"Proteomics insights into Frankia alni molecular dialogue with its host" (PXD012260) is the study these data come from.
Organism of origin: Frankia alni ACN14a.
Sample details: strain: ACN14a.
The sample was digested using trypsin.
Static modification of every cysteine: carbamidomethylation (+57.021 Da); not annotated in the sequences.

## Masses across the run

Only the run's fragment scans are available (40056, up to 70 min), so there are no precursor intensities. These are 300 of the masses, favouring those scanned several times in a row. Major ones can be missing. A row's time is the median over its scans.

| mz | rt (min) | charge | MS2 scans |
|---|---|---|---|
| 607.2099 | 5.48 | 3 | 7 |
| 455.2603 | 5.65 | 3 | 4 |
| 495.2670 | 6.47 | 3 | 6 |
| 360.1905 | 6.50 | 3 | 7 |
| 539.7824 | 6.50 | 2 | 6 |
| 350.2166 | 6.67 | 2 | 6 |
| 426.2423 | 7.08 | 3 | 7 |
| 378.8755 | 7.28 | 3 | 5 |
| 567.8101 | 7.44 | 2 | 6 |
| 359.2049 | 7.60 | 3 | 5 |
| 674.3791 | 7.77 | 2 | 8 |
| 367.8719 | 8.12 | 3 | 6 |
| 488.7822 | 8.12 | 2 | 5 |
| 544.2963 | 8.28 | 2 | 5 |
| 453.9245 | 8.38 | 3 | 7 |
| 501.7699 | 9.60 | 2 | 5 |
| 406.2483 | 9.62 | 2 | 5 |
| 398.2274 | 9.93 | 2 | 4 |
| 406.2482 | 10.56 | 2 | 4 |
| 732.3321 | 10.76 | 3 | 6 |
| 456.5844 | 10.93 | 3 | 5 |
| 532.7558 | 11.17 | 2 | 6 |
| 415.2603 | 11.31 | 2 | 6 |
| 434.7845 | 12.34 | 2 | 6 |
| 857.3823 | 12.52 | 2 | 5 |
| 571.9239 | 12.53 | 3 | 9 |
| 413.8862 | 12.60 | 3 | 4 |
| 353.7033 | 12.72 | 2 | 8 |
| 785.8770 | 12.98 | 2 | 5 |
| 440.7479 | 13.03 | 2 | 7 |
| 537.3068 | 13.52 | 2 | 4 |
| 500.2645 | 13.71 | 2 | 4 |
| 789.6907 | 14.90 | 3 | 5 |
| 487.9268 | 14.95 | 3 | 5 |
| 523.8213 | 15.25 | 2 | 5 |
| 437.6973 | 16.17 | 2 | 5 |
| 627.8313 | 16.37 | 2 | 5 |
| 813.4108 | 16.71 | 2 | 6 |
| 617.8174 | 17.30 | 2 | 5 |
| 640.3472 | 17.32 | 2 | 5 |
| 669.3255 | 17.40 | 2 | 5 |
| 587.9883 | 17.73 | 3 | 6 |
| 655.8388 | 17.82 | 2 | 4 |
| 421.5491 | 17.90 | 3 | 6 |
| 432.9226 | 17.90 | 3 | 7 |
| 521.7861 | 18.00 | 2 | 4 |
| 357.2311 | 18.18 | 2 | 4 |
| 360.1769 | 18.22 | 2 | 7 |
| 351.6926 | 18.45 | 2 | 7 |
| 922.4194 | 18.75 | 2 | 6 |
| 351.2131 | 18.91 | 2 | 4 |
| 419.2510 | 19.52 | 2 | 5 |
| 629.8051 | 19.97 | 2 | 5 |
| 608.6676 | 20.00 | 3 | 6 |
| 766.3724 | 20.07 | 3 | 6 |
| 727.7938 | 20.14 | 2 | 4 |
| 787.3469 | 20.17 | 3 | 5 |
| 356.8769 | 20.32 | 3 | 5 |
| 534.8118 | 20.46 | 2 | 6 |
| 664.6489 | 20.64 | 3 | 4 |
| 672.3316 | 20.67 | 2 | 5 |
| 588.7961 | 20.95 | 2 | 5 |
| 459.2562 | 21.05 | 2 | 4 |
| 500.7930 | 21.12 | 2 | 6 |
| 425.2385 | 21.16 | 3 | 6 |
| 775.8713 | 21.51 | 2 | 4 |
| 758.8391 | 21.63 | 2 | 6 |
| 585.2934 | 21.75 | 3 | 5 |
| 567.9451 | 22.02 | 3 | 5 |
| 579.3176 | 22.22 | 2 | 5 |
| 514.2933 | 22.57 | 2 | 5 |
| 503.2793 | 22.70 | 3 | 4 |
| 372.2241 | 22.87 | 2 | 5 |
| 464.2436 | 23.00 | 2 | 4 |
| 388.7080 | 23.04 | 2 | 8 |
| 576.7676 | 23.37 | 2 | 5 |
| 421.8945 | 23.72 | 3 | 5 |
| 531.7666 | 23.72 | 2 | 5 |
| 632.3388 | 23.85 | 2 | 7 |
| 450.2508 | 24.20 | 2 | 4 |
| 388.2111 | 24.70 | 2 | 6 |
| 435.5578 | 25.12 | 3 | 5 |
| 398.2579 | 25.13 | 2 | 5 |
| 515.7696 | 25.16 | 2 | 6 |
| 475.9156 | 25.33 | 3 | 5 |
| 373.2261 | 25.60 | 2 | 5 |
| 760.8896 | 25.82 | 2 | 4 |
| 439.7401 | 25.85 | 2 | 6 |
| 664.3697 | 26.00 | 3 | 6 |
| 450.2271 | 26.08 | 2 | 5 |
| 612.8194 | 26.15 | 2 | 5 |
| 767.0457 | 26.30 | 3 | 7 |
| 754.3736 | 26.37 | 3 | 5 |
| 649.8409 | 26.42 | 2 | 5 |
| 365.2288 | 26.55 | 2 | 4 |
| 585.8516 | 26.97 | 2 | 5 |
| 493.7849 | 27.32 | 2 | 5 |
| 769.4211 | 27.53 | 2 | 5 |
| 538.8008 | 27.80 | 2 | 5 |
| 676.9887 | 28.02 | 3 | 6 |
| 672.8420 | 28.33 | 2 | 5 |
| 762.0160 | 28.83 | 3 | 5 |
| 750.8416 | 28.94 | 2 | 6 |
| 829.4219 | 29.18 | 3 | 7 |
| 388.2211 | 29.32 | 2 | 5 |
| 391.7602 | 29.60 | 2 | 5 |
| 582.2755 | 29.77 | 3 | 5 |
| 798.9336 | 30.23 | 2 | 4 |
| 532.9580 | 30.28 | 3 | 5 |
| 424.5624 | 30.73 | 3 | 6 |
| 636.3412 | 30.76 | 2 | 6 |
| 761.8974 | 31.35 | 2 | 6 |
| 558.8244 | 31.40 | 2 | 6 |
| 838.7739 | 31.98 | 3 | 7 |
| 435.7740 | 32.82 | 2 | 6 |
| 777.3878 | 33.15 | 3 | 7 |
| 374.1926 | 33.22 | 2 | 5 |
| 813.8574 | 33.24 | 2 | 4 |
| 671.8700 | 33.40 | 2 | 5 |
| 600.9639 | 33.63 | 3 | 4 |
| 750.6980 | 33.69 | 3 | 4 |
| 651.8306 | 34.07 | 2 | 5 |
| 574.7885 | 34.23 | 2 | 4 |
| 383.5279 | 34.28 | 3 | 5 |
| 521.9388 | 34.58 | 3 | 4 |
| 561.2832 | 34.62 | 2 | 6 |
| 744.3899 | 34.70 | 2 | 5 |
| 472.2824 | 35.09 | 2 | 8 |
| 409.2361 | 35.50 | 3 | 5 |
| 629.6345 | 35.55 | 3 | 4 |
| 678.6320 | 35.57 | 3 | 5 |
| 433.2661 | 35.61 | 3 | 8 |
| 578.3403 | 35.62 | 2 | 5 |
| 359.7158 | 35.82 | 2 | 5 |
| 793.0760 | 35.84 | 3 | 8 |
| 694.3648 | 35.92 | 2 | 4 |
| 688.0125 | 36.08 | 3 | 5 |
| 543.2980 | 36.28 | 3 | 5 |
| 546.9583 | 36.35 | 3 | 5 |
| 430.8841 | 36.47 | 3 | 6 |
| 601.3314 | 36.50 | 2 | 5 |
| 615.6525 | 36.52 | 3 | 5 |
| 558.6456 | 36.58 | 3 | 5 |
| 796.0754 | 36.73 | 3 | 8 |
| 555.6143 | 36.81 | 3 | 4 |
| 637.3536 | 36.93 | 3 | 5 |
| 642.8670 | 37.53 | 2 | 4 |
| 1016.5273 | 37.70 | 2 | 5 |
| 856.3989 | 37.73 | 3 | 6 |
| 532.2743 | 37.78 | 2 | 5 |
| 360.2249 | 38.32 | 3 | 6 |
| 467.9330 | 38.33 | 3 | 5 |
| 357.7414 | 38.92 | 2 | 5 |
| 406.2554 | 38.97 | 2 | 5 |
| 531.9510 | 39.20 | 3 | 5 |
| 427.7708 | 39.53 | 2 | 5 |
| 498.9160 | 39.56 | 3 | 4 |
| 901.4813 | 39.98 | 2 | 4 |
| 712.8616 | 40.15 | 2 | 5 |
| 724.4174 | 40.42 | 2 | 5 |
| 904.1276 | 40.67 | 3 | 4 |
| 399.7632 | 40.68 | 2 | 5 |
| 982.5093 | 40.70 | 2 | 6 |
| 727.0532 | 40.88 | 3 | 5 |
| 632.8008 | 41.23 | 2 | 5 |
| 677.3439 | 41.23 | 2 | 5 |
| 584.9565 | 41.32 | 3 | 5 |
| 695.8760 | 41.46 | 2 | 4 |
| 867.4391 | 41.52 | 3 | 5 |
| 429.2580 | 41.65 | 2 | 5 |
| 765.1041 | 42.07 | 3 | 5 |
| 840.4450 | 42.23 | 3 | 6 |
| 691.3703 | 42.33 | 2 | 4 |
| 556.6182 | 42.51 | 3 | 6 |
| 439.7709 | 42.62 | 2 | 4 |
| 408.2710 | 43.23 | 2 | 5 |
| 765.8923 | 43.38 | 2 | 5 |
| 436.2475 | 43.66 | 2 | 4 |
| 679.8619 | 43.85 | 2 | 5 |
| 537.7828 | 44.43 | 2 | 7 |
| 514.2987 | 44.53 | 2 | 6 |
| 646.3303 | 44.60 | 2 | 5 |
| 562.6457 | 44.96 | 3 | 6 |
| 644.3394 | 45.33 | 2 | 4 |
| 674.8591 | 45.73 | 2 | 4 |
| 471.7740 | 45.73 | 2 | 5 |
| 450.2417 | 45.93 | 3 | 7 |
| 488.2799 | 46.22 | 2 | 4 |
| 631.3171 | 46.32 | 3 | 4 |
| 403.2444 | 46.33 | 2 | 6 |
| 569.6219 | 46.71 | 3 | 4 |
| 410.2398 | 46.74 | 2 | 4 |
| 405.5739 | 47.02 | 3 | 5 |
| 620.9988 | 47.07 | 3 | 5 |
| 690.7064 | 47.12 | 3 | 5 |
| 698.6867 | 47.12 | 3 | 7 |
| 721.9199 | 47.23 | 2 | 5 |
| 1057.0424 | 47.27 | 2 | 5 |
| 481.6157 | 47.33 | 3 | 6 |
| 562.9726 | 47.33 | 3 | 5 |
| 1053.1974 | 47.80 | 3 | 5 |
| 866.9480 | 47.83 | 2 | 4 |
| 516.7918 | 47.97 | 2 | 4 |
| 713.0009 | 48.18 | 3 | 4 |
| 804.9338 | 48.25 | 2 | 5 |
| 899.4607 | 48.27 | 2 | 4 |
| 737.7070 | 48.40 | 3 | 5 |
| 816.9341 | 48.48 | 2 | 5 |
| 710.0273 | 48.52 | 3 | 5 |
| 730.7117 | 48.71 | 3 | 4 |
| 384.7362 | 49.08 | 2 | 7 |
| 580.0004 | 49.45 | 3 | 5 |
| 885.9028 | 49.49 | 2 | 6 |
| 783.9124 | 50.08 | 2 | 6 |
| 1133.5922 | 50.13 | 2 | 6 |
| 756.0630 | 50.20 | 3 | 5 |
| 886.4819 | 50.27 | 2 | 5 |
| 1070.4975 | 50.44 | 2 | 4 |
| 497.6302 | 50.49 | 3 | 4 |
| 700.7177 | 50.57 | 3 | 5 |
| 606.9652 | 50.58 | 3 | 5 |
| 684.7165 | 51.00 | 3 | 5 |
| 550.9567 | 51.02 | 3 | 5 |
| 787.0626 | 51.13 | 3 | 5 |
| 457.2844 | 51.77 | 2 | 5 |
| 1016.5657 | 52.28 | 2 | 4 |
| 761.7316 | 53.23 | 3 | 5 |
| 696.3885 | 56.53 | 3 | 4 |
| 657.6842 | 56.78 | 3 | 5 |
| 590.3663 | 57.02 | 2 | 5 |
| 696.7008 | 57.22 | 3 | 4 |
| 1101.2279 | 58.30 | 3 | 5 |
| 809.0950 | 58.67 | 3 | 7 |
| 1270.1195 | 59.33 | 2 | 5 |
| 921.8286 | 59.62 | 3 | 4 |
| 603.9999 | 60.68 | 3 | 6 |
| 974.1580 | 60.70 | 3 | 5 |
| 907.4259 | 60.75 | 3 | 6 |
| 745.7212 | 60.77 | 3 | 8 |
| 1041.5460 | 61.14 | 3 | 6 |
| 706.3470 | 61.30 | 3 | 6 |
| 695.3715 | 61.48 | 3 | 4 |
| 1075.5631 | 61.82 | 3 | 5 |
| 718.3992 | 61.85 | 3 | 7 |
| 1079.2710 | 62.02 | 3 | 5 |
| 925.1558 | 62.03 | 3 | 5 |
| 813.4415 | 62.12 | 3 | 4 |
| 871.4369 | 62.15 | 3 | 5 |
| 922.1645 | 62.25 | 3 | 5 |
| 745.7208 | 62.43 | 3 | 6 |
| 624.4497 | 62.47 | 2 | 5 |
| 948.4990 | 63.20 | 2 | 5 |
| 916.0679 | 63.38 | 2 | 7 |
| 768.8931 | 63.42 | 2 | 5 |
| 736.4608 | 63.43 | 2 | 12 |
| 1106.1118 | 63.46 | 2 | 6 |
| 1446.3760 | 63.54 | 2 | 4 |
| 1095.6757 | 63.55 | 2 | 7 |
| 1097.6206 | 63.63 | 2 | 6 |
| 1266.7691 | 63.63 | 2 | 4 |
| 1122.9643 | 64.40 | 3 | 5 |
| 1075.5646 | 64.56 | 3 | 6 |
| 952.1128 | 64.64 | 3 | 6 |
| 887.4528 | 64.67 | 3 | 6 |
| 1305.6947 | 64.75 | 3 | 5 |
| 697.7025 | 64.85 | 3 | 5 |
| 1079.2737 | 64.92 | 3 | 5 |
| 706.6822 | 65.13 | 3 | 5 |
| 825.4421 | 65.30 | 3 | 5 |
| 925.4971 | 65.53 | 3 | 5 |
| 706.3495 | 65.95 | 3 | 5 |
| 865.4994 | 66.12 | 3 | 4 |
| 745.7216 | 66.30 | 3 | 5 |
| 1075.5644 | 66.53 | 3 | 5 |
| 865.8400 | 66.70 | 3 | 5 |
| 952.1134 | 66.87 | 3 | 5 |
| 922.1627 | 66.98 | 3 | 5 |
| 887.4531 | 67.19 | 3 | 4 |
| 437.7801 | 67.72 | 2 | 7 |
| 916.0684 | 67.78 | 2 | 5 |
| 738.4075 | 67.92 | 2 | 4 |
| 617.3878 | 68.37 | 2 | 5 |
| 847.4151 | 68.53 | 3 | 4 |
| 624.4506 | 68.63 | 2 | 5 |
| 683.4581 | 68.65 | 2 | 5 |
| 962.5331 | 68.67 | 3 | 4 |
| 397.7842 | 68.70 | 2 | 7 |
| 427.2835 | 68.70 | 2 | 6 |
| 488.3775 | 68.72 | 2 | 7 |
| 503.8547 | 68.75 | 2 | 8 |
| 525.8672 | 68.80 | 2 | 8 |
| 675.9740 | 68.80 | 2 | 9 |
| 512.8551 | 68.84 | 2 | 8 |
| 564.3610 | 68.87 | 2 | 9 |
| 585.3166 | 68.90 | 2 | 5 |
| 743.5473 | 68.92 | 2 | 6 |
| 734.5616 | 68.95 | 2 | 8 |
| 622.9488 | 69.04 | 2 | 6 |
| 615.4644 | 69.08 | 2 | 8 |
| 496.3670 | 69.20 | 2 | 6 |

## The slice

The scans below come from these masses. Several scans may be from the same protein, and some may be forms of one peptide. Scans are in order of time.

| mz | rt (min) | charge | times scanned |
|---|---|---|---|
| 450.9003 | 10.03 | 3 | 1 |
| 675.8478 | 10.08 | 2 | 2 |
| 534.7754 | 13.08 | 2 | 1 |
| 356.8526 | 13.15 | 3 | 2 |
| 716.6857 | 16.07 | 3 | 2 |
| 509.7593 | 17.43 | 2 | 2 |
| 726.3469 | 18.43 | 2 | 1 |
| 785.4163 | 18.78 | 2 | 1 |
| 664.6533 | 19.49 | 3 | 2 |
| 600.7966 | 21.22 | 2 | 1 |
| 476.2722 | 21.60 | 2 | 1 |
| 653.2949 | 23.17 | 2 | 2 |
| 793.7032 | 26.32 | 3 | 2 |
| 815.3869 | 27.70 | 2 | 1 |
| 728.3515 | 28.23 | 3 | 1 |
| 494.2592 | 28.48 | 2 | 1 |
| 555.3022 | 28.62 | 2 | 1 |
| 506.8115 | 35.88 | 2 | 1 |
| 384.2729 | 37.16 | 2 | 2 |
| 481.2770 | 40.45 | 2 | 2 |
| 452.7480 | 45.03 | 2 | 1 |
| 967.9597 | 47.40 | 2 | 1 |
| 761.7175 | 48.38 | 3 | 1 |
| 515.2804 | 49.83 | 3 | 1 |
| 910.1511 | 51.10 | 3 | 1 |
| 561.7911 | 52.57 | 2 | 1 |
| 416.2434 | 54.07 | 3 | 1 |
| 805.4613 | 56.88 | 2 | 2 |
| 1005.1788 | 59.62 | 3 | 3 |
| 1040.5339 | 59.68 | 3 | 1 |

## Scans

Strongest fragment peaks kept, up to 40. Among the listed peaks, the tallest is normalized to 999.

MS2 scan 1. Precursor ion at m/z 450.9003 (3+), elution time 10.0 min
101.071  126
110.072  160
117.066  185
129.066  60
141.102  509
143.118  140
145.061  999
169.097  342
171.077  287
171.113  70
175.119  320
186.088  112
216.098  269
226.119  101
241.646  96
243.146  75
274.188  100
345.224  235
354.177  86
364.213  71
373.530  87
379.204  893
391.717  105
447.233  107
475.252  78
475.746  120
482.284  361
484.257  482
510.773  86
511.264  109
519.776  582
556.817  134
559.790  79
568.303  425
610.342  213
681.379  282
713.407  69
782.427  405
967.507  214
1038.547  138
Ion assignments:
y1 +R: 175.119
y2 +V: 274.188
y3 +A: 345.224
y4 +H: 482.284
y4²⁺: 241.646
y5 +Q: 610.342
y6 +A: 681.379
y7 +T: 782.427
y7²⁺: 391.717
y9 +GQ: 967.507
y9²⁺: 484.257
y10 +A: 1038.547
y10²⁺: 519.776
y11²⁺ +P: 568.303
y11³⁺: 379.204
b2 +SG: 145.061
b3 +A: 216.098
y8-NH3²⁺: 447.233
y9-H2O²⁺: 475.252
y9-NH3²⁺: 475.746
y10-H2O²⁺: 510.773
y10-NH3²⁺: 511.264
y11-NH3²⁺: 559.790
a2: 117.066
internal GA: 129.066
internal AP-CO: 141.102
internal AV-CO: 143.118
internal AP: 169.097
internal AV: 171.113
internal GQ: 186.088
internal GAP: 226.119
internal PAGQ: 354.177
Q immonium: 101.071
H immonium: 110.072
Peptide call: SGAPAGQTAQHAVR
Estimated confidence: firm
Also possible: none

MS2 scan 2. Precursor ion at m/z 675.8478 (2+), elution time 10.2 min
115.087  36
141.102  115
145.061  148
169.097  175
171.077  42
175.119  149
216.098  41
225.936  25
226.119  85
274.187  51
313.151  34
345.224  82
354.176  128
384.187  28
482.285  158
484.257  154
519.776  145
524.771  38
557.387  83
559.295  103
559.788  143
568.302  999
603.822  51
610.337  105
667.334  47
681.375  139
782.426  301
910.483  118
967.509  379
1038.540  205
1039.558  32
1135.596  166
Same neutral mass as scan 1, at another charge and at about the same time. Recurring here: scan 1's y5, y6, y7, y9, y9²⁺, y10, y10²⁺ and y11²⁺.
Ion assignments:
y1 +R: 175.119
y2 +V: 274.187
y3 +A: 345.224
y4 +H: 482.285
y5 +Q: 610.337
y6 +A: 681.375
y7 +T: 782.426
y8 +Q: 910.483
y9 +G: 967.509
y9²⁺: 484.257
y10 +A: 1038.540
y10²⁺: 519.776
y11 +P: 1135.596
y11²⁺: 568.302
y12²⁺ +A: 603.822
b2 +SG: 145.061
b3 +A: 216.098
b4 +P: 313.151
b5 +A: 384.187
y11-H2O²⁺: 559.295
y11-NH3²⁺: 559.788
p-NH3²⁺: 667.334
internal AP-CO: 141.102
internal AP: 169.097
internal GAP: 226.119
internal PAGQ: 354.176
Peptide call: SGAPAGQTAQHAVR
Estimated confidence: firm
Also possible: none

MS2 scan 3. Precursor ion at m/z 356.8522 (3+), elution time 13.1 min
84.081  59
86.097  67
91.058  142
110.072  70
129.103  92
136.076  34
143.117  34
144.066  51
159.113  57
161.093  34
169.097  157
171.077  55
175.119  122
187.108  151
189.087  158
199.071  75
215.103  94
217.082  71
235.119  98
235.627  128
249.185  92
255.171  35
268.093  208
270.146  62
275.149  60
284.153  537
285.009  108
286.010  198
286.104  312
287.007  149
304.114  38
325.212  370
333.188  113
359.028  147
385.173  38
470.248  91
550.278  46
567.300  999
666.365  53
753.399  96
Ion assignments:
y1 +R: 175.119
y3 +SA: 333.188
y4 +H: 470.248
y4²⁺: 235.627
y5 +P: 567.300
y5²⁺: 284.153
y6 +V: 666.365
y7 +S: 753.399
b2 +VD: 215.103
y5-NH3: 550.278
y5-H2O²⁺: 275.149
b4-H2O: 385.173
a2: 187.108
internal TS-CO: 161.093
internal TS-H2O: 171.077
internal TS: 189.087
internal DT-H2O: 199.071
internal DT: 217.082
internal PH: 235.119
internal DTS-H2O: 286.104
internal DTS: 304.114
H immonium: 110.072
Peptide call: VDTSVPHSAR
Estimated confidence: firm
Also possible: none

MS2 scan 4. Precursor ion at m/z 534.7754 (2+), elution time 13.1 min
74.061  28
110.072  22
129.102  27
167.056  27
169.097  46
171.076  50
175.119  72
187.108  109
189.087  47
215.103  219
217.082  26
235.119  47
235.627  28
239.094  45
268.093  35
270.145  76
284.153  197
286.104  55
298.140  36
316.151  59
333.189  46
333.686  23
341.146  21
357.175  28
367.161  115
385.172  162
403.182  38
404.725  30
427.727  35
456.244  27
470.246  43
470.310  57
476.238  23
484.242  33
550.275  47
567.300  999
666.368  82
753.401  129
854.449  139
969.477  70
Same neutral mass as scan 3, in a different charge state and at about the same time. Shared peaks include that scan's b2, y1, y3, y4, y5, y5²⁺, y6 and y7.
Ion assignments:
y1 +R: 175.119
y3 +SA: 333.189
y4 +H: 470.246
y5 +P: 567.300
y5²⁺: 284.153
y6 +V: 666.368
y6²⁺: 333.686
y7 +S: 753.401
y8 +T: 854.449
y8²⁺: 427.727
y9 +D: 969.477
b2 +VD: 215.103
b3 +T: 316.151
b4 +S: 403.182
y5-NH3: 550.275
y9-H2O²⁺: 476.238
b3-H2O: 298.140
b4-H2O: 385.172
b5-H2O: 484.242
a2: 187.108
internal TS-H2O: 171.076
internal TS: 189.087
internal DT: 217.082
internal PH: 235.119
T immonium: 74.061
H immonium: 110.072
Peptide call: VDTSVPHSAR
Estimated confidence: firm
Also possible: none

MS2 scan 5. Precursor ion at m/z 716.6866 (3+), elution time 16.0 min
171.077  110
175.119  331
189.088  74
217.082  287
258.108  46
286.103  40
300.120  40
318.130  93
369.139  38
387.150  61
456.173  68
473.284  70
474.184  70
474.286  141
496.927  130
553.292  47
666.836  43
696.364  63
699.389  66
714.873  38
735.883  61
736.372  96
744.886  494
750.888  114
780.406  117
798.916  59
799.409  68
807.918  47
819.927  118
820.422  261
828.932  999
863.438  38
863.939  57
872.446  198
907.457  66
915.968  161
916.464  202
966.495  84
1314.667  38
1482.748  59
Ion assignments:
y1 +R: 175.119
y12²⁺: 696.364
y13²⁺ +P: 744.886
y14²⁺ +A: 780.406
y15²⁺ +P: 828.932
y16²⁺ +S: 872.446
y17²⁺ +S: 915.968
y18²⁺ +T: 966.495
b2 +TD: 217.082
b3 +T: 318.130
y13-H2O²⁺: 735.883
y13-NH3²⁺: 736.372
y15-H2O²⁺: 819.927
y15-NH3²⁺: 820.422
y16-H2O²⁺: 863.438
y16-NH3²⁺: 863.939
y17-NH3²⁺: 907.457
b3-H2O: 300.120
b4-H2O: 387.150
b5-H2O: 474.184
a2: 189.088
y17²⁺ 13C: 916.464
Peptide call: TDTSSPAPASSQAYARPERR
Estimated confidence: good
Also possible: none

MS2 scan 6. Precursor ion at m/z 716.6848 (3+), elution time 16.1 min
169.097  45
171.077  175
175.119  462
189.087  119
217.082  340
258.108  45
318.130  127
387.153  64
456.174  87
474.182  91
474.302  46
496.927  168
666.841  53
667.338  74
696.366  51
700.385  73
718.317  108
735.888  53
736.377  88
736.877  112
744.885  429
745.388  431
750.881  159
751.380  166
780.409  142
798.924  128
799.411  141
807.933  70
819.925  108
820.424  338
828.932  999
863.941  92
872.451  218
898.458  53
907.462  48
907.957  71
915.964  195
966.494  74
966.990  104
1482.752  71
The same precursor as scan 5 and at about the same time. Recurring here: that scan's y1, y12²⁺, y13²⁺, y14²⁺, y15²⁺, y16²⁺, y17²⁺ and y18²⁺.
Ion assignments:
y1 +R: 175.119
y12²⁺: 696.366
y13²⁺ +P: 744.885
y14²⁺ +A: 780.409
y15²⁺ +P: 828.932
y16²⁺ +S: 872.451
y17²⁺ +S: 915.964
y18²⁺ +T: 966.494
b2 +TD: 217.082
b3 +T: 318.130
y13-H2O²⁺: 735.888
y13-NH3²⁺: 736.377
y15-H2O²⁺: 819.925
y15-NH3²⁺: 820.424
y16-NH3²⁺: 863.941
b4-H2O: 387.153
b5-H2O: 474.182
a2: 189.087
internal PA: 169.097
y13-NH3²⁺ 13C: 736.877
y13²⁺ 13C: 745.388
y18²⁺ 13C: 966.990
Peptide call: TDTSSPAPASSQAYARPERR
Estimated confidence: good
Also possible: none

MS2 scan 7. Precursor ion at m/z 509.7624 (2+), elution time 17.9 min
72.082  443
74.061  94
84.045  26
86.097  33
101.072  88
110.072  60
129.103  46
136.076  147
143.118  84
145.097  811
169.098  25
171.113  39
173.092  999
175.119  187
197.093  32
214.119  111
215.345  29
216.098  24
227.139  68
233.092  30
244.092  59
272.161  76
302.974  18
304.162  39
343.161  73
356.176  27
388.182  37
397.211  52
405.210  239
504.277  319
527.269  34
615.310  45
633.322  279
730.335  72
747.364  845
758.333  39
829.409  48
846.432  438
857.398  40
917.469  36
Ion assignments:
y1 +R: 175.119
y2 +E: 304.162
y3 +T: 405.210
y4 +V: 504.277
y5 +E: 633.322
y6 +N: 747.364
y7 +V: 846.432
y8 +A: 917.469
b2 +TA: 173.092
b3 +V: 272.161
y3-NH3: 388.182
y5-H2O: 615.310
y6-NH3: 730.335
y7-NH3: 829.409
a1: 74.061
a2: 145.097
internal AV-CO: 143.118
internal AV: 171.113
internal VN: 214.119
internal NE-CO: 216.098
internal NE: 244.092
internal VNE: 343.161
V immonium: 72.082
E-H2O immonium: 84.045
Peptide call: TAVNEVTER
Estimated confidence: firm
Also possible: none

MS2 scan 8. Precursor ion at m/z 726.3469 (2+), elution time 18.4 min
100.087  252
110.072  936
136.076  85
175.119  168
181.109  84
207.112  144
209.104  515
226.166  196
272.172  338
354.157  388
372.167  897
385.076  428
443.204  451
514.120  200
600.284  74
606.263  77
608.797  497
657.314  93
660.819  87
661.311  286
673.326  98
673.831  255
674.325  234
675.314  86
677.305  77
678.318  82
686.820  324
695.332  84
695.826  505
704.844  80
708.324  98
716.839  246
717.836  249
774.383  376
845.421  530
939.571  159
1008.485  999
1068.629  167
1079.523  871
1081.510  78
Ion assignments:
y1 +R: 175.119
y7: 774.383
y8 +A: 845.421
y9 +Y: 1008.485
y10 +A: 1079.523
y11²⁺ +H: 608.797
b3 +AYH: 372.167
b4 +A: 443.204
b5 +Y: 606.263
b6 +A: 677.305
y11-NH3²⁺: 600.284
b3-H2O: 354.157
a2: 207.112
p-H2O²⁺: 716.839
internal HA-CO: 181.109
internal HA: 209.104
H immonium: 110.072
Y immonium: 136.076
Peptide call: AYHAYALNNGSNR isolated at M+1
Estimated confidence: firm
Also possible: none

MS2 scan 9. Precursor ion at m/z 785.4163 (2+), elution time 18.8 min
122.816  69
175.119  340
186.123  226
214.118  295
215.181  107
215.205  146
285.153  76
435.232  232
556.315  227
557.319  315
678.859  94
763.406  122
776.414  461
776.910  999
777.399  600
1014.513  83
Ion assignments:
y1 +R: 175.119
y3 +PY: 435.232
y6 +TAR: 763.406
y9 +GHG: 1014.513
y13²⁺: 678.859
b2 +NV: 214.118
b3 +A: 285.153
b6 +ASL: 556.315
a2: 186.123
p-H2O²⁺: 776.414
p-NH3²⁺: 776.910
Peptide call: NVAASLGHGTARPYR
Estimated confidence: good
Also possible: none

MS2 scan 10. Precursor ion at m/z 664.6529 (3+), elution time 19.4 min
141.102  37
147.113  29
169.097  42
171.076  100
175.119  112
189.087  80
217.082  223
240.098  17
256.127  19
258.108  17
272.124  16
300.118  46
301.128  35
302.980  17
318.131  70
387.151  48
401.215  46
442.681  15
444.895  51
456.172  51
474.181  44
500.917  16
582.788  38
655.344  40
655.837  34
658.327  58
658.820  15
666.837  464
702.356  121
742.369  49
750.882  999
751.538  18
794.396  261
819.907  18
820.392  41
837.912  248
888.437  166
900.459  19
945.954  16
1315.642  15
Compared with scan 6, this peptide measures about 156.10 Da lighter. The peaks in common include that scan's b2, b3 and y1. Shifted by that mass, divided by the ion's charge: scan 6's y13²⁺ to 666.837 (y12²⁺ here), y14²⁺ to 702.356 (y13²⁺ here), y15²⁺ to 750.882 (y14²⁺ here), y16²⁺ to 794.396 (y15²⁺ here), y17²⁺ to 837.912 (y16²⁺ here).
Ion assignments:
y1 +R: 175.119
y3 +PE: 401.215
y10²⁺: 582.788
y12²⁺ +PA: 666.837
y13²⁺ +A: 702.356
y14²⁺ +P: 750.882
y15²⁺ +S: 794.396
y16²⁺ +S: 837.912
y17²⁺ +T: 888.437
y18²⁺ +D: 945.954
b2 +TD: 217.082
b3 +T: 318.131
y12-NH3: 1315.642
y12-NH3²⁺: 658.327
y14-NH3²⁺: 742.369
b3-H2O: 300.118
b4-H2O: 387.151
b5-H2O: 474.181
a2: 189.087
internal PA-CO: 141.102
internal PA: 169.097
internal SPA: 256.127
internal SSP: 272.124
Peptide call: TDTSSPAPASSQAYARPER
Estimated confidence: firm
Also possible: none

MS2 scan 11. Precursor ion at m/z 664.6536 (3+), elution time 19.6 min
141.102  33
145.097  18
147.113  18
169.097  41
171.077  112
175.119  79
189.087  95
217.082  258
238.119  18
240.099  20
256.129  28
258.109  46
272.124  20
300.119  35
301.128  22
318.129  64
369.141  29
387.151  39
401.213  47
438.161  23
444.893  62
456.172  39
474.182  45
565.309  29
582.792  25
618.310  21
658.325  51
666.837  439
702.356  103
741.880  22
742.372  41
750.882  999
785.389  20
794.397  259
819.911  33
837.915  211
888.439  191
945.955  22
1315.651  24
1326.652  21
Same precursor as scan 10 and at about the same time. Recurring here: scan 10's y10²⁺, y12²⁺, y13²⁺, y14²⁺, y15²⁺, y16²⁺, y17²⁺ and y18²⁺.
Ion assignments:
y1 +R: 175.119
y3 +PE: 401.213
y10²⁺: 582.792
y11²⁺ +A: 618.310
y12²⁺ +P: 666.837
y13²⁺ +A: 702.356
y14²⁺ +P: 750.882
y15²⁺ +S: 794.397
y16²⁺ +S: 837.915
y17²⁺ +T: 888.439
y18²⁺ +D: 945.955
b2 +TD: 217.082
b3 +T: 318.129
y12-NH3: 1315.651
y12-NH3²⁺: 658.325
y14-H2O²⁺: 741.880
y14-NH3²⁺: 742.372
y15-H2O²⁺: 785.389
b3-H2O: 300.119
b4-H2O: 387.151
b5-H2O: 474.182
a2: 189.087
internal PA-CO: 141.102
internal PA: 169.097
internal SPA-H2O: 238.119
internal SPA: 256.129
internal SSP: 272.124
Peptide call: TDTSSPAPASSQAYARPER
Estimated confidence: firm
Also possible: none

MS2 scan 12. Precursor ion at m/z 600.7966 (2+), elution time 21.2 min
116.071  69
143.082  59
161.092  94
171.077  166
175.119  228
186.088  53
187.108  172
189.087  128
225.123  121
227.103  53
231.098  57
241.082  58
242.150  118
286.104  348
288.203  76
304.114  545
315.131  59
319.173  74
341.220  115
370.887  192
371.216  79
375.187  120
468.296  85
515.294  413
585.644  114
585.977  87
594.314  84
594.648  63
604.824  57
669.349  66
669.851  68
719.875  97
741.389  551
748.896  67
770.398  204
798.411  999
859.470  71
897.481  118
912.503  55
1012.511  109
Ion assignments:
y1 +R: 175.119
y3 +SG: 319.173
y5 +PV: 515.294
y7 +PE: 741.389
y8 +G: 798.411
y9 +V: 897.481
y10 +D: 1012.511
b2 +ST: 189.087
b3 +D: 304.114
b2-H2O: 171.077
b3-H2O: 286.104
a2: 161.092
internal VS: 187.108
internal PE: 227.103
Peptide call: STDVGPEPVSGR
Estimated confidence: firm
Also possible: none

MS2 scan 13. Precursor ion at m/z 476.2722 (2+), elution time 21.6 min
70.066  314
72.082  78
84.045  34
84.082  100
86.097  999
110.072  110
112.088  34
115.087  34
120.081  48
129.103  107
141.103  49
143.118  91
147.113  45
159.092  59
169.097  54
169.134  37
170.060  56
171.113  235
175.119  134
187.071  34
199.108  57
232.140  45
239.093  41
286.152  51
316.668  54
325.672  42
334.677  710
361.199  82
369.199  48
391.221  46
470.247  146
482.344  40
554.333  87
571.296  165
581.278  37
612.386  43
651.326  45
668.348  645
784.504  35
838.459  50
Ion assignments:
y1 +R: 175.119
y2 +G: 232.140
y3 +H: 369.199
y4 +T: 470.247
y5 +T: 571.296
y5²⁺: 286.152
y6 +P: 668.348
y6²⁺: 334.677
y7²⁺ +L: 391.221
y8 +G: 838.459
b2 +LG: 171.113
y6-NH3: 651.326
y6-H2O²⁺: 325.672
a2: 143.118
internal PT: 199.108
P immonium: 70.066
L/I immonium: 86.097
H immonium: 110.072
R-NH3 immonium: 112.088
Peptide call: LGLPTTHGR
Estimated confidence: firm
Also possible: none

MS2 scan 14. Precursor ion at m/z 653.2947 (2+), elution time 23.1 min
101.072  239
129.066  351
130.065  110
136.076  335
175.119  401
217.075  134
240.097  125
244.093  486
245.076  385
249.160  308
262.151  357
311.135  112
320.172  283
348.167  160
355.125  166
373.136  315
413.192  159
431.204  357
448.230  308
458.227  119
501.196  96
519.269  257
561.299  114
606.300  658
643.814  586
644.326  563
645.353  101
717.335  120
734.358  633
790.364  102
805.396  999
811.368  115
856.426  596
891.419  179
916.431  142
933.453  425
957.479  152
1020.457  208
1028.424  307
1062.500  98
Ion assignments:
y1 +R: 175.119
y2 +S: 262.151
y3 +W: 448.230
y4 +A: 519.269
y5 +S: 606.300
y6 +Q: 734.358
y7 +A: 805.396
y8 +Q: 933.453
y9 +E: 1062.500
b2 +GA: 129.066
b3 +D: 244.093
b4 +E: 373.136
b5 +Q: 501.196
y3-NH3: 431.204
y6-NH3: 717.335
y8-NH3: 916.431
y8-H2O²⁺: 458.227
b4-H2O: 355.125
a2: 101.072
internal DE: 245.076
Peptide call: GADEQAQSAWSR
Estimated confidence: firm
Also possible: none

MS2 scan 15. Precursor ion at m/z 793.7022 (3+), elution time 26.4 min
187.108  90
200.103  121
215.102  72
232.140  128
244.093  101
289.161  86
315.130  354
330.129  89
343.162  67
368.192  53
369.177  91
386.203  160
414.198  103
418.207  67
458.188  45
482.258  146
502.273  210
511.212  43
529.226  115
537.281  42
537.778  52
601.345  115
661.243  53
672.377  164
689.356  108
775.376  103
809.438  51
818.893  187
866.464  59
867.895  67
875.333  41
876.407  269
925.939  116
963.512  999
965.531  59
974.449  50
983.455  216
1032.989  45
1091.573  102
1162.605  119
Ion assignments:
y2 +GR: 232.140
y3 +G: 289.161
y6 +GGV: 502.273
y7 +V: 601.345
y8 +A: 672.377
y9 +H: 809.438
y10 +G: 866.464
y11 +P: 963.512
y11²⁺: 482.258
y12 +Q: 1091.573
y13 +A: 1162.605
y15²⁺ +SQ: 689.356
y17²⁺ +GD: 775.376
y18²⁺ +S: 818.893
y19²⁺ +D: 876.407
y20²⁺ +V: 925.939
y21²⁺ +D: 983.455
y22²⁺ +V: 1032.989
b3 +AGA: 200.103
b4 +D: 315.130
b5 +V: 414.198
b6 +D: 529.226
y12-NH3²⁺: 537.778
y19-NH3²⁺: 867.895
y21-H2O²⁺: 974.449
b6-H2O: 511.212
a5: 386.203
internal DV-CO: 187.108
internal DV: 215.102
internal GAD: 244.093
internal DVD: 330.129
internal GADV: 343.162
Peptide call: AGADVDVDSGDSQAQPGHAVGGVGGR
Estimated confidence: firm
Also possible: none

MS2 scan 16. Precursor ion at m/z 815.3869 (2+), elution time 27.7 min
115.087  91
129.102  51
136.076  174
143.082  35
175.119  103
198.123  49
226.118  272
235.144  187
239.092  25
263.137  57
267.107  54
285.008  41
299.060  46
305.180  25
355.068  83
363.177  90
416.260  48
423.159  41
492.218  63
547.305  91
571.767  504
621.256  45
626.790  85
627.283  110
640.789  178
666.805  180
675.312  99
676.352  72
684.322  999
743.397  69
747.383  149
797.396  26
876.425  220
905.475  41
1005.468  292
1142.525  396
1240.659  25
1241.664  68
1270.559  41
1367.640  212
Ion assignments:
y1 +R: 175.119
y4 +GLA: 416.260
y5 +M: 547.305
y7 +AE: 747.383
y8 +E: 876.425
y9 +E: 1005.468
y10 +H: 1142.525
y10²⁺: 571.767
y12 +PQ: 1367.640
y12²⁺: 684.322
b2 +YV: 263.137
y11-H2O²⁺: 626.790
y11-NH3²⁺: 627.283
y12-H2O²⁺: 675.312
a2: 235.144
internal PQ-CO: 198.123
internal PQ: 226.118
internal HE: 267.107
internal PQH: 363.177
internal PQHE: 492.218
Y immonium: 136.076
Peptide call: YVPQHEEAEMGLAR
Estimated confidence: firm
Also possible: none

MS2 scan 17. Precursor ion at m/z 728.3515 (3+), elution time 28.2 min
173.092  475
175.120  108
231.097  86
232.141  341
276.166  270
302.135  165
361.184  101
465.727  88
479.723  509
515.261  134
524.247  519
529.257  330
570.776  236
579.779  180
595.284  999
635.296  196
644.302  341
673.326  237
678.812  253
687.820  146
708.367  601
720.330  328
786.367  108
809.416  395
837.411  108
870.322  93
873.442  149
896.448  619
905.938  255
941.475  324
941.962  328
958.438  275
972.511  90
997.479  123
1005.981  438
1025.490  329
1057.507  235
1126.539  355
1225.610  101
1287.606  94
Ion assignments:
y1 +R: 175.120
y2 +G: 232.141
y3 +E: 361.184
y4 +Y: 524.247
y5 +A: 595.284
y6 +L: 708.367
y7 +T: 809.416
y8 +S: 896.448
y9 +E: 1025.490
y10 +T: 1126.539
y11 +V: 1225.610
y14²⁺ +RYE: 837.411
y15²⁺ +H: 905.938
y17²⁺ +EA: 1005.981
b2 +TA: 173.092
b3 +E: 302.135
b8: 958.438
b8²⁺: 479.723
b9 +V: 1057.507
b9²⁺: 529.257
b10²⁺ +T: 579.779
b11 +E: 1287.606
b11²⁺: 644.302
b12²⁺ +S: 687.820
b10-H2O²⁺: 570.776
b11-H2O²⁺: 635.296
b12-H2O²⁺: 678.812
b14-NH3²⁺: 786.367
internal TE: 231.097
Peptide call: TAEAHRYEVTESTLAYEGR
Estimated confidence: firm
Also possible: none

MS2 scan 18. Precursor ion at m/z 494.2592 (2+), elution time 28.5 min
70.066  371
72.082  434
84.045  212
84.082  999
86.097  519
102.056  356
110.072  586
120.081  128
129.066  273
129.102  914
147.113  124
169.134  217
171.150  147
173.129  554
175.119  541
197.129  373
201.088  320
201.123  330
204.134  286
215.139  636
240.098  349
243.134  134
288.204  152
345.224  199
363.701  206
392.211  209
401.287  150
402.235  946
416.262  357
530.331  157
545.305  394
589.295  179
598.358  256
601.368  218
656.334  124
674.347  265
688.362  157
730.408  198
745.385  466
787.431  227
Ion assignments:
y1 +R: 175.119
y2 +L: 288.204
y3 +G: 345.224
y4 +A: 416.262
y5 +E: 545.305
y6 +E: 674.347
y7 +A: 745.385
b2 +EL: 243.134
y6-H2O: 656.334
a1: 102.056
a2: 215.139
E-H2O immonium: 84.045
L/I immonium: 86.097
Peptide call: ELAEEAGLR
Estimated confidence: firm
Also possible: none

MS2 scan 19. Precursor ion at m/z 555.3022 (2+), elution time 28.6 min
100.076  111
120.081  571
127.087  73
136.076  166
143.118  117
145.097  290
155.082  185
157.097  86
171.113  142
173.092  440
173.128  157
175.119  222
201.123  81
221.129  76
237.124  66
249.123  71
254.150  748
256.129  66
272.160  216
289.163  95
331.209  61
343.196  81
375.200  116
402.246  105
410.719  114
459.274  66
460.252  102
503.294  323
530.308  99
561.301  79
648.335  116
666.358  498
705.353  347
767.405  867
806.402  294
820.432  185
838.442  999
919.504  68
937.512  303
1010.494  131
Ion assignments:
y1 +R: 175.119
y2 +N: 289.163
y3 +I: 402.246
y4 +T: 503.294
y5 +Y: 666.358
y6 +T: 767.405
y7 +A: 838.442
y8 +V: 937.512
b2 +AT: 173.092
b3 +V: 272.160
b4 +A: 343.196
y6-H2O²⁺: 375.200
y7-H2O: 820.432
y7-H2O²⁺: 410.719
y8-H2O: 919.504
y8-H2O²⁺: 460.252
b2-H2O: 155.082
b3-H2O: 254.150
a2: 145.097
internal VA-CO: 143.118
internal VA: 171.113
internal TV-CO: 173.128
internal TV: 201.123
Y immonium: 136.076
Peptide call: ATVATYTINR
Estimated confidence: firm
Also possible: none

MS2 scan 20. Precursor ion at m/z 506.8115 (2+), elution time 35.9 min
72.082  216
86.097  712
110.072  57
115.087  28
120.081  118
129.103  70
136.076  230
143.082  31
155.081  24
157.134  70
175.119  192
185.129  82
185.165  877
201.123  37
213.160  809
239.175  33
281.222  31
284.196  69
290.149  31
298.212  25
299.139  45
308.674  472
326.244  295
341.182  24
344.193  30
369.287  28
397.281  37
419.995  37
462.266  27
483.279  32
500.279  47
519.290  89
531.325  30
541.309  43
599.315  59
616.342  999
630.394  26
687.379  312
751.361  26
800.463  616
Ion assignments:
y1 +R: 175.119
y4 +SVT: 462.266
y5 +G: 519.290
y6 +P: 616.342
y6²⁺: 308.674
y7 +A: 687.379
y7²⁺: 344.193
y8 +L: 800.463
b2 +LV: 213.160
b3 +L: 326.244
b4 +A: 397.281
y6-NH3: 599.315
a2: 185.165
a4: 369.287
internal PG: 155.081
internal LA-CO: 157.134
internal LA: 185.129
internal VT: 201.123
internal VLA: 284.196
internal PGSV: 341.182
V immonium: 72.082
L/I immonium: 86.097
Peptide call: LVLAPGSVTR
Estimated confidence: firm
Also possible: none

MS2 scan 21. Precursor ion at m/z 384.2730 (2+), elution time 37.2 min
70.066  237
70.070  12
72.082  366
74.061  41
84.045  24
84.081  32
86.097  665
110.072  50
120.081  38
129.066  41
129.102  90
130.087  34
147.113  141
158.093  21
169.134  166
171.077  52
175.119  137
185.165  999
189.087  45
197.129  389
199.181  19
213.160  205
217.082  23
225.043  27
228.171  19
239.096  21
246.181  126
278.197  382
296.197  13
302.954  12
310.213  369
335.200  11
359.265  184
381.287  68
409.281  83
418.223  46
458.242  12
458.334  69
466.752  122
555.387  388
Ion assignments:
y1 +K: 147.113
y2 +V: 246.181
y3 +I: 359.265
y4 +V: 458.334
y5 +P: 555.387
y5²⁺: 278.197
b2 +LV: 213.160
b3 +P: 310.213
b4 +V: 409.281
y1-H2O: 129.102
y1-NH3: 130.087
y2-H2O: 228.171
a2: 185.165
a4: 381.287
internal VP-CO: 169.134
internal VP: 197.129
internal VPV: 296.197
P immonium: 70.066
V immonium: 72.082
K-NH3 immonium: 84.081
L/I immonium: 86.097
Peptide call: LVPVIVK
Estimated confidence: firm
Also possible: none

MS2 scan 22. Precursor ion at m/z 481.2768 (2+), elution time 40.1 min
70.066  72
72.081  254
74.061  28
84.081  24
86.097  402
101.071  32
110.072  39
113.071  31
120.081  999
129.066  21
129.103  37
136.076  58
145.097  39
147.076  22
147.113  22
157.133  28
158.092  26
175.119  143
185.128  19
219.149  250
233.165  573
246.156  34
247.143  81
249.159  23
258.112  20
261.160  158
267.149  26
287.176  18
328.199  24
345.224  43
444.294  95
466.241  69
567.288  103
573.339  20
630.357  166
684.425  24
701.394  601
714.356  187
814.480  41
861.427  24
Ion assignments:
y1 +R: 175.119
y3 +GI: 345.224
y4 +V: 444.294
y5 +E: 573.339
y6 +G: 630.357
y7 +A: 701.394
y8 +L: 814.480
b2 +FL: 261.160
y1-NH3: 158.092
y3-NH3: 328.199
a2: 233.165
internal AG-CO: 101.071
internal AG: 129.066
internal LA-CO: 157.133
internal LA: 185.128
V immonium: 72.081
L/I immonium: 86.097
F immonium: 120.081
Peptide call: FLAGEVGIR
Estimated confidence: firm
Also possible: none
Probable co-eluting peptide: VFFTGAYR (2+), giving b2 247.143, y4 466.241, y5 567.288, y6 714.356, y7 861.427

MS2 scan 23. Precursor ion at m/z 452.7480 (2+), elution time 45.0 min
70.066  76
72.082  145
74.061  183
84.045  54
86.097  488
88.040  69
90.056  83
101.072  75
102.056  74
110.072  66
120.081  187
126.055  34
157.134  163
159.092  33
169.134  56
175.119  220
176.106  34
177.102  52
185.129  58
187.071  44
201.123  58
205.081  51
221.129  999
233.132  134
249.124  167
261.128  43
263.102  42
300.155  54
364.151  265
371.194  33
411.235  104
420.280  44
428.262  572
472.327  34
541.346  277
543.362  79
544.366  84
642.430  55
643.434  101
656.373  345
Ion assignments:
y1 +R: 175.119
y4 +PGV: 428.262
y5 +I: 541.346
y6 +D: 656.373
b2 +TF: 249.124
b3 +D: 364.151
y4-NH3: 411.235
a1: 74.061
a2: 221.129
internal FD: 263.102
P immonium: 70.066
V immonium: 72.082
L/I immonium: 86.097
D immonium: 88.040
F immonium: 120.081
Peptide call: TFDIPGVR
Estimated confidence: firm
Also possible: none

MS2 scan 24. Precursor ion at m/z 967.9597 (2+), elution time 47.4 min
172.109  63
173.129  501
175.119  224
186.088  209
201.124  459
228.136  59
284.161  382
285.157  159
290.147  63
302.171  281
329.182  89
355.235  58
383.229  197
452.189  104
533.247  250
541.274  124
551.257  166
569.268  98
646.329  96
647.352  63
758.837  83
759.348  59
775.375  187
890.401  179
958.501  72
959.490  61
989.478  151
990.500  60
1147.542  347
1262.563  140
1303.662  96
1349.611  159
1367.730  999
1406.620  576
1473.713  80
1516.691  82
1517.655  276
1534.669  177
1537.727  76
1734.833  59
Ion assignments:
y1 +R: 175.119
y2 +D: 290.147
y4 +GW: 533.247
y5 +L: 646.329
y6 +E: 775.375
y7 +D: 890.401
y8 +V: 989.478
y10 +GT: 1147.542
y11 +D: 1262.563
y12 +S: 1349.611
y13 +G: 1406.620
y14 +Q: 1534.669
b2 +TV: 201.124
b3 +T: 302.171
y14-NH3: 1517.655
y14-H2O²⁺: 758.837
b3-H2O: 284.161
b4-H2O: 383.229
a2: 173.129
internal QG: 186.088
internal VQ: 228.136
internal VQG: 285.157
internal TVQ: 329.182
Peptide call: TVTVQGSDGTVDELGWDR
Estimated confidence: firm
Also possible: none

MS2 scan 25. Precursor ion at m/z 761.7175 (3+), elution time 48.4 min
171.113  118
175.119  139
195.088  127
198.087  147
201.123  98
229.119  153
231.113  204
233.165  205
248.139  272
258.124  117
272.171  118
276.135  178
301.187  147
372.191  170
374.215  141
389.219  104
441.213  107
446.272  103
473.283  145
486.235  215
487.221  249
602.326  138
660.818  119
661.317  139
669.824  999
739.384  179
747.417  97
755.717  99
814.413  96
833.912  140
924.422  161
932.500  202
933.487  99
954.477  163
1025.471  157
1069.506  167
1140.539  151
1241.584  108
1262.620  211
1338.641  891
Ion assignments:
y1 +R: 175.119
y3 +AQ: 374.215
y4 +V: 473.283
y5 +E: 602.326
y6 +H: 739.384
y8 +NT: 954.477
y9 +D: 1069.506
y10 +A: 1140.539
y11 +T: 1241.584
y12 +P: 1338.641
y12²⁺: 669.824
y16²⁺: 833.912
b2 +QF: 276.135
b3 +L: 389.219
y12-H2O²⁺: 660.818
y12-NH3²⁺: 661.317
b2-H2O: 258.124
b3-NH3: 372.191
b4-H2O: 486.235
b4-NH3: 487.221
b8-H2O: 814.413
a2: 248.139
p-H2O³⁺: 755.717
internal IG: 171.113
internal LD-CO: 201.123
internal LD: 229.119
Peptide call: QFLDIGTGLPTADNTHEVAQR
Estimated confidence: firm
Also possible: none
Probable co-eluting peptide: FLSDQGQMAVLTGR (2+), giving y4 446.272, y7 747.417, y9 932.500, y12 1262.620

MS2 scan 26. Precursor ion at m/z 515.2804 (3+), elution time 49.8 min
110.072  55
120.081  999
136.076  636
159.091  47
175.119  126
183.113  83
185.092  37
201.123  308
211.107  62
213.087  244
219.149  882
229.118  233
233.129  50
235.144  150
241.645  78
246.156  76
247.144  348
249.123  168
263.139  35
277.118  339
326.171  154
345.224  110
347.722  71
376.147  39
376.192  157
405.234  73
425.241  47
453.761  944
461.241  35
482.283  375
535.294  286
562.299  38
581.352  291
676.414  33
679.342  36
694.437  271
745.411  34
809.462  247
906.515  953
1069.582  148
Ion assignments:
y1 +R: 175.119
y2 +A: 246.156
y3 +V: 345.224
y4 +H: 482.283
y4²⁺: 241.645
y5 +V: 581.352
y6 +I: 694.437
y6²⁺: 347.722
y7 +D: 809.462
y7²⁺: 405.234
y8 +P: 906.515
y8²⁺: 453.761
y9 +Y: 1069.582
y9²⁺: 535.294
b2 +VF: 247.144
y4-NH3²⁺: 233.129
a2: 219.149
internal PD-CO: 185.092
internal EV-CO: 201.123
internal EV-H2O: 211.107
internal PD: 213.087
internal EV: 229.118
internal VY-CO: 235.144
internal FE-CO: 249.123
internal VY: 263.139
internal FE: 277.118
internal PDI: 326.171
internal PDIV: 425.241
internal PDIVH: 562.299
H immonium: 110.072
F immonium: 120.081
Y immonium: 136.076
Peptide call: VFEVYPDIVHVAR
Estimated confidence: firm
Also possible: none

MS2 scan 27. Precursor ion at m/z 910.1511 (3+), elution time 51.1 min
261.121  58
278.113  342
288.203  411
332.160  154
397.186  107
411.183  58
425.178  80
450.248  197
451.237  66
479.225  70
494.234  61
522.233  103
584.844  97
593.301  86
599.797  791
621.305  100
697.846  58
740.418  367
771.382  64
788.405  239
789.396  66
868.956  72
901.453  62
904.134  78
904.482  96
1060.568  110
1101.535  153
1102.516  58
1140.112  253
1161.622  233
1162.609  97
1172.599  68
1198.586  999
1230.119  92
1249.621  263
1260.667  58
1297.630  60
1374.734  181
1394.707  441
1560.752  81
Ion assignments:
y4: 450.248
y13: 1249.621
y16 +PVD: 1560.752
y24²⁺: 1172.599
y25²⁺ +D: 1230.119
b11²⁺: 584.844
b14²⁺ +PVD: 740.418
b17²⁺ +AGE: 868.956
b23²⁺: 1140.112
p-H2O³⁺: 904.134
p-NH3³⁺: 904.482
Peptide call: LRDLTGATLARPVDAGELVSGADFAGR
Estimated confidence: tentative
Also possible: none
Probable co-eluting peptide: GGYFPVPPTDHFTDLR (2+), giving b3 278.113, y2 288.203, b5 522.233, b6 621.305, y6 788.405, y9 1101.535, y10 1198.586, y12 1394.707

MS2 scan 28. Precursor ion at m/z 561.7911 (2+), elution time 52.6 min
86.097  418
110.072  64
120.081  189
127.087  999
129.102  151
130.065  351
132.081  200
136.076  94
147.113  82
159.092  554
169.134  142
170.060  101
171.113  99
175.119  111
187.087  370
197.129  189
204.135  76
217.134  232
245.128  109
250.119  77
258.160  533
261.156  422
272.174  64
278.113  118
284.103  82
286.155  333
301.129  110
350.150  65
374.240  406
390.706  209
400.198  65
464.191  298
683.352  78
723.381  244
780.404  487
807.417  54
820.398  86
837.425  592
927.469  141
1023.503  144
Ion assignments:
y1 +K: 147.113
y2 +G: 204.135
y3 +G: 261.156
y4 +L: 374.240
y6 +YW: 723.381
y7 +N: 837.425
y8 +W: 1023.503
b2 +VW: 286.155
b3 +N: 400.198
y1-H2O: 129.102
y7-NH3: 820.398
a2: 258.160
internal LG: 171.113
internal NY-CO: 250.119
internal NY: 278.113
internal WN: 301.129
internal YW: 350.150
internal WNY: 464.191
L/I immonium: 86.097
Y immonium: 136.076
W immonium: 159.092
Peptide call: VWNYWLGGK
Estimated confidence: firm
Also possible: none

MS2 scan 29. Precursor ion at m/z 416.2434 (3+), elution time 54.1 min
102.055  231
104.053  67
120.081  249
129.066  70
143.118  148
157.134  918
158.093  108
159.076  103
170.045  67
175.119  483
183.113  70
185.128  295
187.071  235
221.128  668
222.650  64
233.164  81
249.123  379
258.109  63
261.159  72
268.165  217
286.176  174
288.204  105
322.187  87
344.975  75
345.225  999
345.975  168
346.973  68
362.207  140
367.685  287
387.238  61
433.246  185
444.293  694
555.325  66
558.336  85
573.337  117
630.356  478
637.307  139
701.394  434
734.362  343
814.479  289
Against scan 22, this peptide measures about 285.17 Da heavier. The peaks in common include that scan's y1, y3, y4, y5, y6, y7 and y8.
Ion assignments:
y1 +R: 175.119
y2 +I: 288.204
y3 +G: 345.225
y4 +V: 444.293
y4²⁺: 222.650
y5 +E: 573.337
y6 +G: 630.356
y7 +A: 701.394
y8 +L: 814.479
b2 +AI: 185.128
b3 +T: 286.176
b4 +F: 433.246
y1-NH3: 158.093
y5-H2O: 555.325
b3-H2O: 268.165
a2: 157.134
internal AG: 129.066
internal GE-CO: 159.076
internal GE: 187.071
internal TF-CO: 221.128
internal FL-CO: 233.164
internal TF: 249.123
internal AGE: 258.109
internal FL: 261.159
internal ITF: 362.207
E immonium: 102.055
F immonium: 120.081
Peptide call: AITFLAGEVGIR
Estimated confidence: firm
Also possible: none

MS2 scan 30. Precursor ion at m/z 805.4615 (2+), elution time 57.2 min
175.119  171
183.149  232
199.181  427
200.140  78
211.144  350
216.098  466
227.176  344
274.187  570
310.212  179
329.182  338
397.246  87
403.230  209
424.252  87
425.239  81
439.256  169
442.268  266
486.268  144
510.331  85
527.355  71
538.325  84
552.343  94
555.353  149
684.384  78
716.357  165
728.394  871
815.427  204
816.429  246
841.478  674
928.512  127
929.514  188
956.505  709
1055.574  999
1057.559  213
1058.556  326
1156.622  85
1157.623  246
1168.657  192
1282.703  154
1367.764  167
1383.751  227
Ion assignments:
y1 +R: 175.119
y2 +V: 274.187
y3 +E: 403.230
y6 +PLD: 728.394
y7 +I: 841.478
y8 +D: 956.505
y9 +V: 1055.574
y10 +I: 1168.657
y11 +N: 1282.703
y12 +T: 1383.751
b2 +LI: 227.176
b4 +TN: 442.268
b5 +I: 555.353
b3-H2O: 310.212
b4-H2O: 424.252
b4-NH3: 425.239
b5-NH3: 538.325
a2: 199.181
a5: 527.355
internal IP-CO: 183.149
internal IP: 211.144
internal TN: 216.098
internal ITN: 329.182
internal DIPL: 439.256
Peptide call: LITNIVDIPLDEVR
Estimated confidence: firm
Also possible: none

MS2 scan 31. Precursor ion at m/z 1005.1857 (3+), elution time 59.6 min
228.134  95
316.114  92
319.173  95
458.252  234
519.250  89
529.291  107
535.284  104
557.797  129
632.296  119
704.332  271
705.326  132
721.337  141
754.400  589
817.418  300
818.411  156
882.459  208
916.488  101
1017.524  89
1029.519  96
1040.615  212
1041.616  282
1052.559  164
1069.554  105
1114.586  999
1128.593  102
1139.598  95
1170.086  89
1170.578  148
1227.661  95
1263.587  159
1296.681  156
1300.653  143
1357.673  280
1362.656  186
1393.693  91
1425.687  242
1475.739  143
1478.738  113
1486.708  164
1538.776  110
Ion assignments: -
Peptide call: no peptide assigned
Several fragments fit a peptide of similar m/z: AVGIDLGTTNSVVSVLEGGEPTVIANAEGSR (3+), giving b3 228.134, y3 319.173, y5 519.250, y7 704.332, y8 817.418, y9 916.488, b11 1029.519, y11 1114.586, b12 1128.593, b13 1227.661, y13 1300.653, y14 1357.673, y15 1486.708

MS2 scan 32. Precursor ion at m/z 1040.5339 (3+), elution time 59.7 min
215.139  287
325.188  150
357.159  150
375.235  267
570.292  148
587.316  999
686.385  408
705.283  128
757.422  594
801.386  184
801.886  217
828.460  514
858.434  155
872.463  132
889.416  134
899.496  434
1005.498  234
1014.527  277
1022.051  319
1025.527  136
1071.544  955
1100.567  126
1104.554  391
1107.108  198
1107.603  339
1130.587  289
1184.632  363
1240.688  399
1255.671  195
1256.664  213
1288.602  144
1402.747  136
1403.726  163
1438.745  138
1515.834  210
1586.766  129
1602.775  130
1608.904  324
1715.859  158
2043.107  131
Ion assignments:
y3 +VTR: 375.235
y5 +PD: 587.316
y6 +V: 686.385
y7 +A: 757.422
y8 +A: 828.460
y9 +A: 899.496
y10 +D: 1014.527
y11 +G: 1071.544
y12 +L: 1184.632
y13 +A: 1255.671
y14 +F: 1402.747
y15 +L: 1515.834
b9: 1104.554
b14²⁺: 801.386
y5-NH3: 570.292
b14²⁺ 13C: 801.886
y13 13C: 1256.664
Peptide call: LVVDDCFRVPEVDGLFALGDAAAVPDVTR isolated at M+3
Estimated confidence: firm
Also possible: none

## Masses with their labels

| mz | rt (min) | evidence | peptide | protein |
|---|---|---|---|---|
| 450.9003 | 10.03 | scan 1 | SGAPAGQTAQHAVR | FAD-dependent dehydrogenase putative signal peptide (Q0RHT6) |
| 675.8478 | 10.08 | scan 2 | SGAPAGQTAQHAVR | FAD-dependent dehydrogenase putative signal peptide (Q0RHT6) |
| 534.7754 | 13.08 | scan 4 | VDTSVPHSAR | S-adenosyl methyltransferase (Q0RUB2) |
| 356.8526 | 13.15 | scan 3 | VDTSVPHSAR | S-adenosyl methyltransferase (Q0RUB2) |
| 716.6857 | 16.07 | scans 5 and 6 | TDTSSPAPASSQAYARPERR | DUF35 domain-containing protein (Q0RK24) |
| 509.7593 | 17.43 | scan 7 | TAVNEVTER | FAD-dependent dehydrogenase putative signal peptide (Q0RHT6) |
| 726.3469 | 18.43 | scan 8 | AYHAYALNNGSNR isolated at M+1 | FAD-dependent dehydrogenase putative signal peptide (Q0RHT6) |
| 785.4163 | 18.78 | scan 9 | NVAASLGHGTARPYR | FAD-dependent dehydrogenase putative signal peptide (Q0RHT6) |
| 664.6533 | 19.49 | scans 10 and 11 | TDTSSPAPASSQAYARPER | DUF35 domain-containing protein (Q0RK24) |
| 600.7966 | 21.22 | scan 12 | STDVGPEPVSGR | DUF35 domain-containing protein (Q0RK24) |
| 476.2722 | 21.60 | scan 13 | LGLPTTHGR | FAD-dependent dehydrogenase putative signal peptide (Q0RHT6) |
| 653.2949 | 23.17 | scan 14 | GADEQAQSAWSR | S-adenosyl methyltransferase (Q0RUB2) |
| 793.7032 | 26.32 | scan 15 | AGADVDVDSGDSQAQPGHAVGGVGGR | FAD-dependent dehydrogenase putative signal peptide (Q0RHT6) |
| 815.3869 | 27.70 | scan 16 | YVPQHEEAEMGLAR | nudF |
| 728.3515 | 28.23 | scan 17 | TAEAHRYEVTESTLAYEGR | nudF |
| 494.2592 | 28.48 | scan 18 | ELAEEAGLR | nudF |
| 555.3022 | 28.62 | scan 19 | ATVATYTINR | DUF35 domain-containing protein (Q0RK24) |
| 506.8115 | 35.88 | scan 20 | LVLAPGSVTR | FAD-dependent dehydrogenase putative signal peptide (Q0RHT6) |
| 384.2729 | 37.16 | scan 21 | LVPVIVK | SAF domain-containing protein (Q0RR50) |
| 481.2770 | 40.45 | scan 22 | FLAGEVGIR | S-adenosyl methyltransferase (Q0RUB2) |
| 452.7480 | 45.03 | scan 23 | TFDIPGVR | FAD-dependent dehydrogenase putative signal peptide (Q0RHT6) |
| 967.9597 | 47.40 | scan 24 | TVTVQGSDGTVDELGWDR | FAD-dependent dehydrogenase putative signal peptide (Q0RHT6) |
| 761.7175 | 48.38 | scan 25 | QFLDIGTGLPTADNTHEVAQR | S-adenosyl methyltransferase (Q0RUB2) |
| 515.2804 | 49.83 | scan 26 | VFEVYPDIVHVAR | S-adenosyl methyltransferase (Q0RUB2) |
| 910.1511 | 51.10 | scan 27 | LRDLTGATLARPVDAGELVSGADFAGR (uncertain) | SAF domain-containing protein (Q0RR50), if the peptide is right |
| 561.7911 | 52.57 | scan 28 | VWNYWLGGK | S-adenosyl methyltransferase (Q0RUB2) |
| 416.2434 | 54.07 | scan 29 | AITFLAGEVGIR | S-adenosyl methyltransferase (Q0RUB2) |
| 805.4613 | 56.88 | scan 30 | LITNIVDIPLDEVR | DUF35 domain-containing protein (Q0RK24) |
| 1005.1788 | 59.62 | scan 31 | unassigned | - |
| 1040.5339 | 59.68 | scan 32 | LVVDDCFRVPEVDGLFALGDAAAVPDVTR isolated at M+3 | FAD-dependent dehydrogenase putative signal peptide (Q0RHT6) |

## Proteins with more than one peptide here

- Scans 1, 2, 7, 8, 9, 13, 15, 20, 23, 24 and 32: 10 peptides of FAD-dependent dehydrogenase putative signal peptide (FRAAL4295, Q0RHT6). These scans cover residues 107-142, 256-264, 300-351, 359-373, 408-420 and 467-492 of its 492 residues.
- Scans 3, 4, 14, 22, 25, 26, 28 and 29: 7 peptides of S-adenosyl methyltransferase (FRAAL0152, Q0RUB2). These scans cover residues 12-42, 55-67 and 76-108 of its 275 residues.
- Scans 5, 6, 10, 11, 12, 19 and 30: 5 peptides of DUF35 domain-containing protein (FRAAL3492, Q0RK24). These scans cover residues 2-21, 66-87 and 113-126 of its 165 residues.
- Scans 16, 17 and 18: 3 peptides of ADP-ribose pyrophosphatase (nudF, Q0RFC8). These scans cover residues 2-20, 95-103 and 141-154 of its 207 residues.